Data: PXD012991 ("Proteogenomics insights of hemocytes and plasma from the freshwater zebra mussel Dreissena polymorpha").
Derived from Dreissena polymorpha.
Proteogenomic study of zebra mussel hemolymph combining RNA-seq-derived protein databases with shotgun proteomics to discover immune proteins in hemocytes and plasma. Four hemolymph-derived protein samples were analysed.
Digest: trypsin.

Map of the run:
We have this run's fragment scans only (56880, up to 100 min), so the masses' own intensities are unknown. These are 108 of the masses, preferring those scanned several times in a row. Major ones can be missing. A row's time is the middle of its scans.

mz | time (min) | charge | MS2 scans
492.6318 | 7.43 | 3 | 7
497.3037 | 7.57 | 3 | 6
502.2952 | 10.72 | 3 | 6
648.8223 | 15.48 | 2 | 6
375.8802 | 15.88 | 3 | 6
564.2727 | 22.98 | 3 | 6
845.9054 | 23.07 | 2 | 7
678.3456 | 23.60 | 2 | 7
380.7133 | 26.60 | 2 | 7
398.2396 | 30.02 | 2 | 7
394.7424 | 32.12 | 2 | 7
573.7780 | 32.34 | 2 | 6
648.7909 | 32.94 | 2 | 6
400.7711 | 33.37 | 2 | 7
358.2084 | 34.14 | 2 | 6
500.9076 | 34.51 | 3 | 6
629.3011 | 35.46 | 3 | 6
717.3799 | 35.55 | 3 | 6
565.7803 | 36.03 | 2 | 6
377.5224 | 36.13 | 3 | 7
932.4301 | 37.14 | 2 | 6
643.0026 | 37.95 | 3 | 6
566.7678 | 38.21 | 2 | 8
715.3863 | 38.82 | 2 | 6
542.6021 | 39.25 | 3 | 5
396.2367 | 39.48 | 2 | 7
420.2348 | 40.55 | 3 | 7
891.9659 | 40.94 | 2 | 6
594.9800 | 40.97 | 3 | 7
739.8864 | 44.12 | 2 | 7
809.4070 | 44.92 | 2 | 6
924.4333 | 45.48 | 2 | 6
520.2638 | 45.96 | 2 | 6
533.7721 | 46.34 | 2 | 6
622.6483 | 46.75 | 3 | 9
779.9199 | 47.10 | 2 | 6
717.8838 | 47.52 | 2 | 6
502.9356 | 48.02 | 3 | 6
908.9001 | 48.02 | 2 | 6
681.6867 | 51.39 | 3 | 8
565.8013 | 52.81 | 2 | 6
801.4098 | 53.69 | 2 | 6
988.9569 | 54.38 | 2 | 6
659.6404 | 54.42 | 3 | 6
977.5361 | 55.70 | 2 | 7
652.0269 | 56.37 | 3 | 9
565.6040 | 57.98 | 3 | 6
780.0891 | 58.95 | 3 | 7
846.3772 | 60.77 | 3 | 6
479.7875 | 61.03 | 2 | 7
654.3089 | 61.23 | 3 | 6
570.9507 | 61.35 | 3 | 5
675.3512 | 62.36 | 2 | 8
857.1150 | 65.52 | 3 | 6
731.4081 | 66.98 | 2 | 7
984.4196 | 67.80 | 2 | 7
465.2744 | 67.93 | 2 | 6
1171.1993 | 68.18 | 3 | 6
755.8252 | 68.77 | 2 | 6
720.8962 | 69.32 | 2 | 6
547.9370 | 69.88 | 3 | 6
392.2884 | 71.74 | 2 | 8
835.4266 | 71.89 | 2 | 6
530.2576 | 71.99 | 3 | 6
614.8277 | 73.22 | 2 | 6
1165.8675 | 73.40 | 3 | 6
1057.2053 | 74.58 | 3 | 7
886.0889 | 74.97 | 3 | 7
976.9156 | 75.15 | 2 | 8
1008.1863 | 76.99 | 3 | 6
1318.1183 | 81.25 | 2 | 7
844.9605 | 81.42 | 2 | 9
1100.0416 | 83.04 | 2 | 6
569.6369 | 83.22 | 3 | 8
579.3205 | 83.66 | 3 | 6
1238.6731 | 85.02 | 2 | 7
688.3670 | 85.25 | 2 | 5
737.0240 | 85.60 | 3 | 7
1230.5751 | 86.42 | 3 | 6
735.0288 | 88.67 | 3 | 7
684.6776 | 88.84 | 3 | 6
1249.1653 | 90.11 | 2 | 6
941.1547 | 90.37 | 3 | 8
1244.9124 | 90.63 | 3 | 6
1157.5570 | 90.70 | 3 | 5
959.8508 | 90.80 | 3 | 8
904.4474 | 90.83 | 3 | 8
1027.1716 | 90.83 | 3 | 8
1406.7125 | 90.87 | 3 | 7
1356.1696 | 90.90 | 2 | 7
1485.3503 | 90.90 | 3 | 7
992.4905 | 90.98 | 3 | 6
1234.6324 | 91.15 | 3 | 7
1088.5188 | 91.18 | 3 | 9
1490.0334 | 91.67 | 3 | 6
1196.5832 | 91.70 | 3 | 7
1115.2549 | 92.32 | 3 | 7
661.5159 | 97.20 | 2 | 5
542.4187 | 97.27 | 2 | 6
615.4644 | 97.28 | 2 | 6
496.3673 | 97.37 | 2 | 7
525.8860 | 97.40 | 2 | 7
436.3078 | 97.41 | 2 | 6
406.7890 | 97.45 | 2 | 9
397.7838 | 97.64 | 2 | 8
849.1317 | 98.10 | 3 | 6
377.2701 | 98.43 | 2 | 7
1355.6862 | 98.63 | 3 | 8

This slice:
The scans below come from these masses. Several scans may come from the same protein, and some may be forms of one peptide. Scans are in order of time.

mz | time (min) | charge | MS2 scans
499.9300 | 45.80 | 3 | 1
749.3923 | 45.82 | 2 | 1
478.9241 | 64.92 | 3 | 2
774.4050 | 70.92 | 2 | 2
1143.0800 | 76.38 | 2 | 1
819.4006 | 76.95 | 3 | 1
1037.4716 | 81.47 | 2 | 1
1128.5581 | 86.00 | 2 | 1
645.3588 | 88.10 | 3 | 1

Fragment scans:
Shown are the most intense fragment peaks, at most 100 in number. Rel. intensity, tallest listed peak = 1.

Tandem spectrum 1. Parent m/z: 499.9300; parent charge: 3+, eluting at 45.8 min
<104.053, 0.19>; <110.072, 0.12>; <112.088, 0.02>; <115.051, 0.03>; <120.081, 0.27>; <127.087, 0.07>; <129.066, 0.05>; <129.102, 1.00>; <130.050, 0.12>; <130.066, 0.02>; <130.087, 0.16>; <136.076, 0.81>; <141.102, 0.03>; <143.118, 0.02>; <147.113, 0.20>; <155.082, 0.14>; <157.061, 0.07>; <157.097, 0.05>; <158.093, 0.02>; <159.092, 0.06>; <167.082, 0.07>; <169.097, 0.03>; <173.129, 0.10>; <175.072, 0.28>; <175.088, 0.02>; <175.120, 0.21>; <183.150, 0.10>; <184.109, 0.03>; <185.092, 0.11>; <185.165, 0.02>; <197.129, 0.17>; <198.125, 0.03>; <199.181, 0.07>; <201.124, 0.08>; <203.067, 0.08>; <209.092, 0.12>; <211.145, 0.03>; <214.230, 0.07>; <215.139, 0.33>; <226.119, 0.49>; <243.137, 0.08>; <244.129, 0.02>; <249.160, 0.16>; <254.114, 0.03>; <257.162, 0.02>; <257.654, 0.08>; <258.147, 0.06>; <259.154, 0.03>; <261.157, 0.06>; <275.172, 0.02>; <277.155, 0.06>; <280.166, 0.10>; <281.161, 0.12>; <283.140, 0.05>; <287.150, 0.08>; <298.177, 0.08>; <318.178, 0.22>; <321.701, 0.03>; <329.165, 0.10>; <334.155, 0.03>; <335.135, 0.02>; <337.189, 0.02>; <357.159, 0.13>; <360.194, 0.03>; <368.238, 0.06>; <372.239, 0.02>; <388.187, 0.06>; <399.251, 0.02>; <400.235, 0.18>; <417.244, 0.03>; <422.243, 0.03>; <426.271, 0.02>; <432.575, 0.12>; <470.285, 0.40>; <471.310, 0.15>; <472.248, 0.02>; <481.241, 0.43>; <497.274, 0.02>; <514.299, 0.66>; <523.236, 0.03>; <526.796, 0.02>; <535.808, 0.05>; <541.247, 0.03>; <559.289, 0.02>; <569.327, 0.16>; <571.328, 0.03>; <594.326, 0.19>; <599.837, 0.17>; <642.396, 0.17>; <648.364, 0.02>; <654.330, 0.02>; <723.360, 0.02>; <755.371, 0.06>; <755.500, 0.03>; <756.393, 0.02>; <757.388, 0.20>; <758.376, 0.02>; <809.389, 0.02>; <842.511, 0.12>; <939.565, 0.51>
Peptide call: DSPGAMPSIKPIER
Assignment confidence: 99%
Protein: Major facilitator superfamily (MFS) profile domain-containing protein (DPMN_078907, A0A9D3YTF6)
Ion assignments:
514.299: y4
939.565: y8
226.119: int PGA
470.285: y8 2+
175.072: a2
175.120: y1
104.053: immonium M
642.396: y5
599.837: y11 2+
357.159: int PGAM
842.511: y7
432.575: y12 3+
280.166: int PSI-H2O
257.654: y4 2+
203.067: b2
298.177: int PSI
535.808: y9 2+
541.247: int PGAMPS
571.328: y10 2+
417.244: y3
321.701: y5 2+
497.274: y4-NH3
648.364: y12 2+
158.093: y1-NH3
426.271: int PSIK
112.088: immonium R-NH3
526.796: y9-H2O 2+

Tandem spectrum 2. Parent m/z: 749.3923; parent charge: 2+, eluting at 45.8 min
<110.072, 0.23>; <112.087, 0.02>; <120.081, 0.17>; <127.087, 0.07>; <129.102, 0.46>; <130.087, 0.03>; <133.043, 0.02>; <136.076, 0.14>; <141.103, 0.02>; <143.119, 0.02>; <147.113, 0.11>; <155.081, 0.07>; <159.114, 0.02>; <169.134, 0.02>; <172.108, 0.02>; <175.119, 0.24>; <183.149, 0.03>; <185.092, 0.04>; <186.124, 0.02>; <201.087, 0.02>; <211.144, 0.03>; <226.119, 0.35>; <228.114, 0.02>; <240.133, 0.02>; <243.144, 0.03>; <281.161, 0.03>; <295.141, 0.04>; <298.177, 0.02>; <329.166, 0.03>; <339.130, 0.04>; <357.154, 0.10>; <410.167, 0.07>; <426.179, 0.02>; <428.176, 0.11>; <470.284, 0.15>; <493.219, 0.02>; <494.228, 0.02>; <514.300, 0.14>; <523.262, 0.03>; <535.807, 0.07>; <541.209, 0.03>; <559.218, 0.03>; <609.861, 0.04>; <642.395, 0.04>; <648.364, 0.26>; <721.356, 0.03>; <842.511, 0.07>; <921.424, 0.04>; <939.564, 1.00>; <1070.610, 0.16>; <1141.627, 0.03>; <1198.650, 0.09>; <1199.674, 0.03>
Same neutral mass as scan 1, in a different charge state and at about the same time. The peaks in common include scan 1's y1, y4, y5, y7, y8, y8 2+, y9 2+ and y12 2+.
Peptide call: DSPGAMPSIKPIER
Assignment confidence: 99%
Protein: Major facilitator superfamily (MFS) profile domain-containing protein (DPMN_078907, A0A9D3YTF6)
Ion assignments:
939.564: y8
226.119: int PGA
648.364: y12 2+
175.119: y1
1070.610: y9
470.284: y8 2+
514.300: y4
428.176: b5
1198.650: y11
155.081: int PG
127.087: int PG-CO
410.167: b5-H2O
535.807: y9 2+
842.511: y7
642.395: y5
339.130: b4-H2O
185.092: int SP
1141.627: y10
559.218: b6
183.149: int PI-CO
541.209: b6-H2O
211.144: int PI
298.177: int PSI
112.087: immonium R-NH3

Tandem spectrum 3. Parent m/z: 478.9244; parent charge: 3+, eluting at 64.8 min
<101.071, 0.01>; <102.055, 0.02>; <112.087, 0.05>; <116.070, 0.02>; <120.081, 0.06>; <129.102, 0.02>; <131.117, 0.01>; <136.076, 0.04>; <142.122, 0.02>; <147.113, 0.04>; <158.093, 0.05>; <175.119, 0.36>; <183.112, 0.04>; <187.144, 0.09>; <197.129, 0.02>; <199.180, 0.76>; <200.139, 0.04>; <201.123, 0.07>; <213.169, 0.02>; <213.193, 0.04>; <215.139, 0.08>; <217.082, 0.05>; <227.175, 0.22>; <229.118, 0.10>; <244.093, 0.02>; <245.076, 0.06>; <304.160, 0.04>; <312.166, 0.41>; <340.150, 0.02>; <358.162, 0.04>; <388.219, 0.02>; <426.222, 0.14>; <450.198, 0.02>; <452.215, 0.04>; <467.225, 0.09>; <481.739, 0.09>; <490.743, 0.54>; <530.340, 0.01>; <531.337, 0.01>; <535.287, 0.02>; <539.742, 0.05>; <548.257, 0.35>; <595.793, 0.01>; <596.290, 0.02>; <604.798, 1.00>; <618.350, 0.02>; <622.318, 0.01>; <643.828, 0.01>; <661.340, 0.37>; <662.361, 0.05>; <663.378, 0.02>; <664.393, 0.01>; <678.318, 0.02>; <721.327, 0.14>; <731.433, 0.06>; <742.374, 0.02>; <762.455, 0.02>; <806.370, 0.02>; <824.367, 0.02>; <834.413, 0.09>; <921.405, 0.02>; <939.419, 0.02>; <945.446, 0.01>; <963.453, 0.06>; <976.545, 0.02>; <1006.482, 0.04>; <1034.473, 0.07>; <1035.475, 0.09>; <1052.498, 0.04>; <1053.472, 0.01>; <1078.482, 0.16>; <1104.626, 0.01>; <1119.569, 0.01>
Peptide call: LLIDELDRYER
Assignment confidence: 99%
Protein: Methyltransferase domain-containing protein (DPMN_097580, A0A9D4LBD6)
Ion assignments:
604.798: y9 2+
199.180: a2
490.743: y7 2+
312.166: y4 2+
661.340: y10 2+
175.119: y1
548.257: y8 2+
227.175: b2
1078.482: y8-NH3
426.222: y6 2+
721.327: y5-NH3
229.118: int ID
467.225: y3
481.739: y7-H2O 2+
834.413: y6-NH3
201.123: int ID-CO
245.076: int DE
963.453: y7-NH3
539.742: y8-NH3 2+
217.082: int DE-CO
112.087: immonium R-NH3
158.093: y1-NH3
358.162: int IDE
304.160: y2
136.076: immonium Y
102.055: immonium E
340.150: int IDE-H2O
596.290: y9-NH3 2+
450.198: y3-NH3
622.318: b10-NH3 2+
595.793: y9-H2O 2+

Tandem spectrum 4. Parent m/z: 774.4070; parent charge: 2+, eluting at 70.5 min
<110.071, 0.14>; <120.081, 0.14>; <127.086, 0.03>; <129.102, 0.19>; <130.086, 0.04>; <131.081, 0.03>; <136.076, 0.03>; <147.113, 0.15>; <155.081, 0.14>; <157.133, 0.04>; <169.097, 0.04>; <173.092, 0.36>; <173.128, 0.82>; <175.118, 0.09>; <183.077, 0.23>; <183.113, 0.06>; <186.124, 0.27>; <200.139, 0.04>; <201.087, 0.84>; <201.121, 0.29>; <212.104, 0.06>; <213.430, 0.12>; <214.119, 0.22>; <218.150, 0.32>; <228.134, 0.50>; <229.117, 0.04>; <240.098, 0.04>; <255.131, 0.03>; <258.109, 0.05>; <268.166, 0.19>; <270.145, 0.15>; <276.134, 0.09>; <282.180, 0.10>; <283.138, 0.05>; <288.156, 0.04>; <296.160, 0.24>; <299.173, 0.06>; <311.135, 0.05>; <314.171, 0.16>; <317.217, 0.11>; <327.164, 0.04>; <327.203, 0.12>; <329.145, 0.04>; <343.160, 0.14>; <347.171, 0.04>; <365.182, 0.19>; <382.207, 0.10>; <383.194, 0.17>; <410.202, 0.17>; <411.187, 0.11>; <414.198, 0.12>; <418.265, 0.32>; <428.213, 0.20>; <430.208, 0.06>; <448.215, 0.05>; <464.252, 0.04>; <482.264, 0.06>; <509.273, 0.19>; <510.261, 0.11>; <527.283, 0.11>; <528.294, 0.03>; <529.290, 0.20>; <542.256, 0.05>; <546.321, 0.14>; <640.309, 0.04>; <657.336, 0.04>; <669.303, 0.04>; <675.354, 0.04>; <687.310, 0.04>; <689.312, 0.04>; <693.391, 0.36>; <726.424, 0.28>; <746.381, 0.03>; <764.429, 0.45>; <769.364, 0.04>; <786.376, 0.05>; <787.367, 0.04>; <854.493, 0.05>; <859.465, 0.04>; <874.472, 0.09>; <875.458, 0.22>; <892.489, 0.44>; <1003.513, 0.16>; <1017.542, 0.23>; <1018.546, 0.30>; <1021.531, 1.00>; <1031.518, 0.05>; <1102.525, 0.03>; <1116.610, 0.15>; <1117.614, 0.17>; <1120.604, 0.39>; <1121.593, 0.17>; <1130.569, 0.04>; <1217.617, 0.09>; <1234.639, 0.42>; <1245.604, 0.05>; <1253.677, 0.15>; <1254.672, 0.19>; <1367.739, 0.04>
Peptide call: EAINVEQAFQTVAK
Assignment confidence: 99%
Protein: Ras-related protein Rab-7a (DPMN_118695, A0A9D4GKL0)
Ion assignments:
1021.531: y9
201.087: b2
228.134: int IN
764.429: y7
892.489: y8
1234.639: y11
1120.604: y10
173.092: a2
693.391: y6
218.150: y2
418.265: y4
201.121: y2-NH3
186.124: int NV-CO
296.160: b3-H2O
183.077: b2-H2O
875.458: y8-NH3
214.119: int NV
428.213: b4
509.273: b5-H2O
129.102: y1-H2O
410.202: b4-H2O
1003.513: y9-H2O
314.171: b3
147.113: y1
546.321: y5
343.160: int NVE
120.081: immonium F
327.203: int INV
411.187: b4-NH3
527.283: b5
317.217: y3
1217.617: y11-NH3
874.472: y8-H2O
276.134: int FQ
299.173: int AIN
258.109: int EQ
311.135: int EQA-H2O
200.139: y2-H2O
347.171: int QAF
229.117: int VE
130.086: y1-NH3
329.145: int EQA
240.098: int EQ-H2O

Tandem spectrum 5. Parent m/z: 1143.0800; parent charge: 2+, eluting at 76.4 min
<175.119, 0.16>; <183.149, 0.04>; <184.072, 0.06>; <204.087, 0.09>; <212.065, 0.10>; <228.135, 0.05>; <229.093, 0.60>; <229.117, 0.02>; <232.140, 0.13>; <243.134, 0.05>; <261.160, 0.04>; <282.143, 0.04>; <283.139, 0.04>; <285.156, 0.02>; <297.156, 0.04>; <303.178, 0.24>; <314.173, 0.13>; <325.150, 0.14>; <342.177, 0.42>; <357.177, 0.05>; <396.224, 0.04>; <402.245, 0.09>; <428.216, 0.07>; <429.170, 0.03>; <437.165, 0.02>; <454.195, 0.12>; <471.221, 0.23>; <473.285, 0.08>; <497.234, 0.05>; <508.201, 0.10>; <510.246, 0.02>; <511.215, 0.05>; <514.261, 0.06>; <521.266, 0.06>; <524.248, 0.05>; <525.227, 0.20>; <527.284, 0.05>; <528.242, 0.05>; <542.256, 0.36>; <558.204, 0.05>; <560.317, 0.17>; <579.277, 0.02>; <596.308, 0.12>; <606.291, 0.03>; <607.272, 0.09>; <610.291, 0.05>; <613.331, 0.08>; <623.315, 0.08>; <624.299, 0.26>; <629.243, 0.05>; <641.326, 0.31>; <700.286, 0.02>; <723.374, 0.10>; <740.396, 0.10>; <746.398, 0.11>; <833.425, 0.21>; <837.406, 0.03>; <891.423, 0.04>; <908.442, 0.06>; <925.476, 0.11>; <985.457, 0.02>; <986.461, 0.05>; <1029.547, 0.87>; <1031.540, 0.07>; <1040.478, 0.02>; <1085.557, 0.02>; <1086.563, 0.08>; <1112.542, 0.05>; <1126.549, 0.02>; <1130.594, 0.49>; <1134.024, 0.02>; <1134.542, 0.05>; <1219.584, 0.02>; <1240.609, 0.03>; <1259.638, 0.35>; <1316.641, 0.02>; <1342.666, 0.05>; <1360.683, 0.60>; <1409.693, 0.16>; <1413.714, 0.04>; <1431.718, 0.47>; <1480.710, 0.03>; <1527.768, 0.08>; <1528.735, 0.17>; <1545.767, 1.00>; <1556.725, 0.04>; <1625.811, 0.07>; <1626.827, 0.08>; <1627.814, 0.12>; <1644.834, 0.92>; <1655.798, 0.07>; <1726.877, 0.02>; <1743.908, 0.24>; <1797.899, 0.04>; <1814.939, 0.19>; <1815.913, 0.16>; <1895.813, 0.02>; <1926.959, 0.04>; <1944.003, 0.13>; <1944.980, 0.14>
Peptide call: NNIEAVVNATETPVSWSAVAGR
Assignment confidence: 99%
Protein: Methyltransferase domain-containing protein (DPMN_097580, A0A9D4LBD6)
Ion assignments:
1545.767: y15
1644.834: y16
1029.547: y10
229.093: b2
1360.683: y13
1130.594: y11
1431.718: y14
342.177: b3
542.256: b5
1259.638: y12
641.326: b6
624.299: b6-NH3
1743.908: y17
303.178: y3
471.221: b4
833.425: y8
525.227: b5-NH3
1814.939: y18
1528.735: y15-NH3
560.317: y6
175.119: y1
325.150: b3-NH3
1944.003: y19
314.173: int IEA
232.140: y2
1627.814: y16-NH3
454.195: b4-NH3
925.476: b9
746.398: y7
740.396: b7
723.374: b7-NH3
212.065: b2-NH3
402.245: y4
1527.768: y15-H2O
613.331: a6
623.315: b6-H2O
473.285: y5
1626.827: y16-H2O
428.216: int NIEA
908.442: b9-NH3
514.261: a5
228.135: int NI
524.248: b5-H2O
1342.666: y13-H2O
357.177: int NIE
243.134: int IE
1926.959: y19-NH3
1413.714: y14-H2O
1797.899: y18-NH3
837.406: b8-NH3
285.156: int VNA
1726.877: y17-NH3

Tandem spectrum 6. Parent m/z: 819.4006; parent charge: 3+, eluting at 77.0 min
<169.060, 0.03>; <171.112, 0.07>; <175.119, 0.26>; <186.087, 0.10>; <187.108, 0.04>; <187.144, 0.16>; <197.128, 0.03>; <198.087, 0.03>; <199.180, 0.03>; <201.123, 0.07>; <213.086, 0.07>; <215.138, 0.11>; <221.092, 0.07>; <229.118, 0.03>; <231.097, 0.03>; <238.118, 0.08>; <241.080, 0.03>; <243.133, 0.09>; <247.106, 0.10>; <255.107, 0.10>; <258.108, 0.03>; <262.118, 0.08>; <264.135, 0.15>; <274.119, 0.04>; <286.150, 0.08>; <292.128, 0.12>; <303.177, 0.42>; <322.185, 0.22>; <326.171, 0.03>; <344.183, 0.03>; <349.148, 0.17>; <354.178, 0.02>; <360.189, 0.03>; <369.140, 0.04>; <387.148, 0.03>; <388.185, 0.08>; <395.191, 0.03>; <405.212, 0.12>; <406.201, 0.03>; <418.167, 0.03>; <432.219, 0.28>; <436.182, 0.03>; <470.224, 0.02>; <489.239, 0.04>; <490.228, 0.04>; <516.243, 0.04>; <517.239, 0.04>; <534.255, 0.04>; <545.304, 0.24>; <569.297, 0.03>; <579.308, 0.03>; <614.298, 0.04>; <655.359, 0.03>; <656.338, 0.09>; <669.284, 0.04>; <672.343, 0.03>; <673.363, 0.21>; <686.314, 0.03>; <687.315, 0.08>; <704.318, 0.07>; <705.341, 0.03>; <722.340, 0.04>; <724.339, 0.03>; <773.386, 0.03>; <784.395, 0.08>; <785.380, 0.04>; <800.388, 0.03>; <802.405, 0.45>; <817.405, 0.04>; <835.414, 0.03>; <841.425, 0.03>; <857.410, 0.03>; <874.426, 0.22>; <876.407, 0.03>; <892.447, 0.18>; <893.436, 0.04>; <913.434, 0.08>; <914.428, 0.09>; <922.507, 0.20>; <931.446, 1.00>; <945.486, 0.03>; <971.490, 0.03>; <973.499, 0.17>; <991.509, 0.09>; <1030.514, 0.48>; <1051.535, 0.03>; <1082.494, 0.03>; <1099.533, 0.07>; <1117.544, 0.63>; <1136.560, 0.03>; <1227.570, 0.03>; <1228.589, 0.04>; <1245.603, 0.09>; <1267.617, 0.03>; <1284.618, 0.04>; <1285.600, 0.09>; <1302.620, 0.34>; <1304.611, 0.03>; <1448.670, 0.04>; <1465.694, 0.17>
Peptide call: QYIETSLGVYGQSVEEQLEQR
Assignment confidence: 99%
Protein: Major facilitator superfamily (MFS) profile domain-containing protein (DPMN_078907, A0A9D3YTF6)
Ion assignments:
931.446: y7
1117.544: y9
1030.514: y8
802.405: y6
303.177: y2
1302.620: y11
432.219: y3
175.119: y1
545.304: y4
874.426: b8-H2O
673.363: y5
892.447: b8
1465.694: y12
349.148: int YGQ
973.499: b9-H2O
264.135: a2
405.212: b3
292.128: b2
215.138: int IE-CO
186.087: int GQ
1245.603: y10
991.509: b9
656.338: y5-NH3
1285.600: y11-NH3
243.133: int IE
914.428: y7-NH3
388.185: b3-NH3
784.395: y6-H2O
913.434: y7-H2O
286.150: y2-NH3
171.112: int LG
704.318: b6-H2O
1099.533: y9-H2O
213.086: int ET-H2O
201.123: int SL
221.092: int YG
614.298: y10-H2O 2+
1284.618: y11-H2O
516.243: b4-H2O
534.255: b4
785.380: y6-NH3
187.108: int SV
722.340: b6
274.119: b2-H2O
369.140: int EEQ-H2O
817.405: b7-H2O
1448.670: y12-NH3
1228.589: y10-NH3
258.108: int EQ
326.171: int IET-H2O
344.183: int IET
387.148: int EEQ
835.414: b7
229.118: int VE
1136.560: b10-H2O
724.339: y12-H2O 2+
231.097: int ET
436.182: int YGQS

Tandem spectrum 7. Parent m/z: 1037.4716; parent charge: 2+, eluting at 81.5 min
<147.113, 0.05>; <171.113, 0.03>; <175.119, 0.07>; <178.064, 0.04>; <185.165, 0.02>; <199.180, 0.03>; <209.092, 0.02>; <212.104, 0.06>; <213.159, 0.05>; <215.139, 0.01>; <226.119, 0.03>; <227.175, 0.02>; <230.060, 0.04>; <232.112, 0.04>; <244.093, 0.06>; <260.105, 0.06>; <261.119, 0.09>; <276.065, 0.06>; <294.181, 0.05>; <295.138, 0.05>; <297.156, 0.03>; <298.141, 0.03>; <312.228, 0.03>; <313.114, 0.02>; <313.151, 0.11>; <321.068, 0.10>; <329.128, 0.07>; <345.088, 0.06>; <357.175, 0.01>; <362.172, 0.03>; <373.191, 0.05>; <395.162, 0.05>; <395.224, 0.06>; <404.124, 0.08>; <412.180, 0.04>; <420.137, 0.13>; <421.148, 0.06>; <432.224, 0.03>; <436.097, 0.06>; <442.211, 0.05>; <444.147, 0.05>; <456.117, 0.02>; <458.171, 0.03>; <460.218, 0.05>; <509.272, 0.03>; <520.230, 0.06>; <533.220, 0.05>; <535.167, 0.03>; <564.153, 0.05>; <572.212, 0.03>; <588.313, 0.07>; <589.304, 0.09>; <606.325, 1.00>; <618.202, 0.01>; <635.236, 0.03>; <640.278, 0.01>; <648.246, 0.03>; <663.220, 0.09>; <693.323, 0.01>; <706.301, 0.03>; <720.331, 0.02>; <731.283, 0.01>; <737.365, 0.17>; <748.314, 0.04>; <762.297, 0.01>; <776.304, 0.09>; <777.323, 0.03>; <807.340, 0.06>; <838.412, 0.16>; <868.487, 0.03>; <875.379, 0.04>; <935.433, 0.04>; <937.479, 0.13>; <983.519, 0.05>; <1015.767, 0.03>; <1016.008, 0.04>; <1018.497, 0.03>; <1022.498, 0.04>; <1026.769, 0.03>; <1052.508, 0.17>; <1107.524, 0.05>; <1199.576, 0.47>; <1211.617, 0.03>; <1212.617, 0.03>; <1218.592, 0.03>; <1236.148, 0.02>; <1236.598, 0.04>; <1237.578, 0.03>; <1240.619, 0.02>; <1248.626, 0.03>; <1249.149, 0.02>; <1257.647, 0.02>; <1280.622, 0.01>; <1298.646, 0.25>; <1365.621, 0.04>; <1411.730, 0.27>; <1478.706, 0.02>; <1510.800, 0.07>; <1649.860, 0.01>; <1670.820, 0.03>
Peptide call: GADC[+57.0215]C[+57.0215]VLVFDVTMPNTFK
Assignment confidence: 99%
Protein: Ras-related protein Rab-7a (DPMN_118695, A0A9D4GKL0)
Ion assignments:
606.325: y5
1199.576: y10
1411.730: y12
1298.646: y11
737.365: y6
1052.508: y9
838.412: y7
937.479: y8
420.137: int C[+57.0215]C[+57.0215]V
313.151: int PNT
321.068: int C[+57.0215]C[+57.0215]
663.220: b6
589.304: y5-NH3
776.304: b7
404.124: b4
588.313: y5-H2O
1510.800: y13
395.224: y3
244.093: b3
276.065: int DC[+57.0215]
436.097: int DC[+57.0215]C[+57.0215]
212.104: int PN
260.105: int C[+57.0215]V
564.153: b5
213.159: int VL
533.220: int C[+57.0215]C[+57.0215]VL
460.218: int PNTF
373.191: int C[+57.0215]VL
294.181: y2
147.113: y1
295.138: int PNT-H2O
875.379: b8
748.314: a7
232.112: int C[+57.0215]V-CO
509.272: y4
312.228: int VLV
535.167: int DC[+57.0215]C[+57.0215]V
1670.820: y14
362.172: int VFD
185.165: int VL-CO
720.331: y6-NH3
1280.622: y11-H2O

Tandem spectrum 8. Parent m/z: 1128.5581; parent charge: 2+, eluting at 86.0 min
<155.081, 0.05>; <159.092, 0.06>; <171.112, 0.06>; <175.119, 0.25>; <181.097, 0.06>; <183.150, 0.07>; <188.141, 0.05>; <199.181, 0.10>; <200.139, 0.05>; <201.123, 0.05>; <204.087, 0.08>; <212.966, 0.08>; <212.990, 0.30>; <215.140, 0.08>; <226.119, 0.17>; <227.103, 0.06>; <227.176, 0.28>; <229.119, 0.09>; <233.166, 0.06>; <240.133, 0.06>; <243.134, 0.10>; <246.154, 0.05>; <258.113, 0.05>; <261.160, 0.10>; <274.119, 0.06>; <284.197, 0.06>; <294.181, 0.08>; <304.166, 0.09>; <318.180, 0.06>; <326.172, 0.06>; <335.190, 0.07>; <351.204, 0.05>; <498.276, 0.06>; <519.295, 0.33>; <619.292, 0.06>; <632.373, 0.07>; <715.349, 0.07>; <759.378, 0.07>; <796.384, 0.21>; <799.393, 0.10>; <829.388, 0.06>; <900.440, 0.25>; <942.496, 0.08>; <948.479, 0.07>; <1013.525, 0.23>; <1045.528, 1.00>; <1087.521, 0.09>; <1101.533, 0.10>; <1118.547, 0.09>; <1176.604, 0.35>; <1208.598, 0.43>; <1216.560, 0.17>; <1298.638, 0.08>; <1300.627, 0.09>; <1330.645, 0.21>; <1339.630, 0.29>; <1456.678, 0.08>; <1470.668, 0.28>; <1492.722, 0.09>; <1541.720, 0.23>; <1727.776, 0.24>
Peptide call: ILIGMGEAMMYPGMQSLWAR with an M+1 precursor
Assignment confidence: 90%
Protein: Major facilitator superfamily (MFS) profile domain-containing protein (DPMN_078907, A0A9D3YTF6)
Ion assignments:
1045.528: y9
1208.598: y10
1339.630: y11
1470.668: y12
227.176: b2
175.119: y1
1727.776: y15
1541.720: y13
199.181: a2
948.479: y8
284.197: int LIG
159.092: immonium W
246.154: y2

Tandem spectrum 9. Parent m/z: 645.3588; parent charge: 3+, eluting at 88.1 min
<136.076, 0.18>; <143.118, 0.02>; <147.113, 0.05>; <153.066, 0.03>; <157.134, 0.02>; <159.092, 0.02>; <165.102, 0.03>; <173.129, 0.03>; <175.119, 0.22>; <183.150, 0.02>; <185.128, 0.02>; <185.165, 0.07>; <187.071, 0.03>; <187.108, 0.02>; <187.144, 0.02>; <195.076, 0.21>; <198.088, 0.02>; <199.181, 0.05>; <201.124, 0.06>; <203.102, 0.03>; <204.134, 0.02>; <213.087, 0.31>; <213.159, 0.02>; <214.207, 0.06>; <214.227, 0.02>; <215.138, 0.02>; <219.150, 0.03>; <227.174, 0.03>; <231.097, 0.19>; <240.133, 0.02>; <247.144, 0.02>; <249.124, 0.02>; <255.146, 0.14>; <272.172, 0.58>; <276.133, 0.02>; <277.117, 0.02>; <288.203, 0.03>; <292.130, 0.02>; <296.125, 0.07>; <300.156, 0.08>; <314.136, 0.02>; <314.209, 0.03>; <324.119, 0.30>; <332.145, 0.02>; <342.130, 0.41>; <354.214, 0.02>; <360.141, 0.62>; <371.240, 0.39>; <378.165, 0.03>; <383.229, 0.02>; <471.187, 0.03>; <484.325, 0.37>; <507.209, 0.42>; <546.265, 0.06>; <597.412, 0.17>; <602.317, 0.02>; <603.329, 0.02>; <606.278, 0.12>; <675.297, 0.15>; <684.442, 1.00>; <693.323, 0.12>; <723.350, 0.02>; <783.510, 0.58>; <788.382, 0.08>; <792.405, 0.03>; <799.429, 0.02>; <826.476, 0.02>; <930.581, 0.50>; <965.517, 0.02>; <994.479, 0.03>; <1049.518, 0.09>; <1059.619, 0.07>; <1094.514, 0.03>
Peptide call: unidentified

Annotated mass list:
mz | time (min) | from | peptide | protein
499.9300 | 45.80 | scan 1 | DSPGAMPSIKPIER | Major facilitator superfamily (MFS) profile domain-containing protein (A0A9D3YTF6)
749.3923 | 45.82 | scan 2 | DSPGAMPSIKPIER | Major facilitator superfamily (MFS) profile domain-containing protein (A0A9D3YTF6)
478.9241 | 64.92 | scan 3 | LLIDELDRYER | Methyltransferase domain-containing protein (A0A9D4LBD6)
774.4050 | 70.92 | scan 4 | EAINVEQAFQTVAK | Ras-related protein Rab-7a (A0A9D4GKL0)
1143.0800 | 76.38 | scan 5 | NNIEAVVNATETPVSWSAVAGR | Methyltransferase domain-containing protein (A0A9D4LBD6)
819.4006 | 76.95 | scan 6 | QYIETSLGVYGQSVEEQLEQR | Major facilitator superfamily (MFS) profile domain-containing protein (A0A9D3YTF6)
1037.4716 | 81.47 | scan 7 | GADC[+57.0215]C[+57.0215]VLVFDVTMPNTFK | Ras-related protein Rab-7a (A0A9D4GKL0)
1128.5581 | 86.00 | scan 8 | ILIGMGEAMMYPGMQSLWAR with an M+1 precursor | Major facilitator superfamily (MFS) profile domain-containing protein (A0A9D3YTF6)
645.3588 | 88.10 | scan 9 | unknown | -

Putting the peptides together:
- Scans 1, 2, 6 and 8: 3 peptides of Major facilitator superfamily (MFS) profile domain-containing protein (DPMN_078907, A0A9D3YTF6). These scans cover residues 263-282 and 347-381 of its 622 residues.
- Scans 3 and 5: 2 peptides of Methyltransferase domain-containing protein (DPMN_097580, A0A9D4LBD6). These scans cover residues 72-104 of its 404 residues.
- Scans 4 and 7: 2 peptides of Ras-related protein Rab-7a (DPMN_118695, A0A9D4GKL0). These scans cover residues 80-97 and 158-171 of its 205 residues.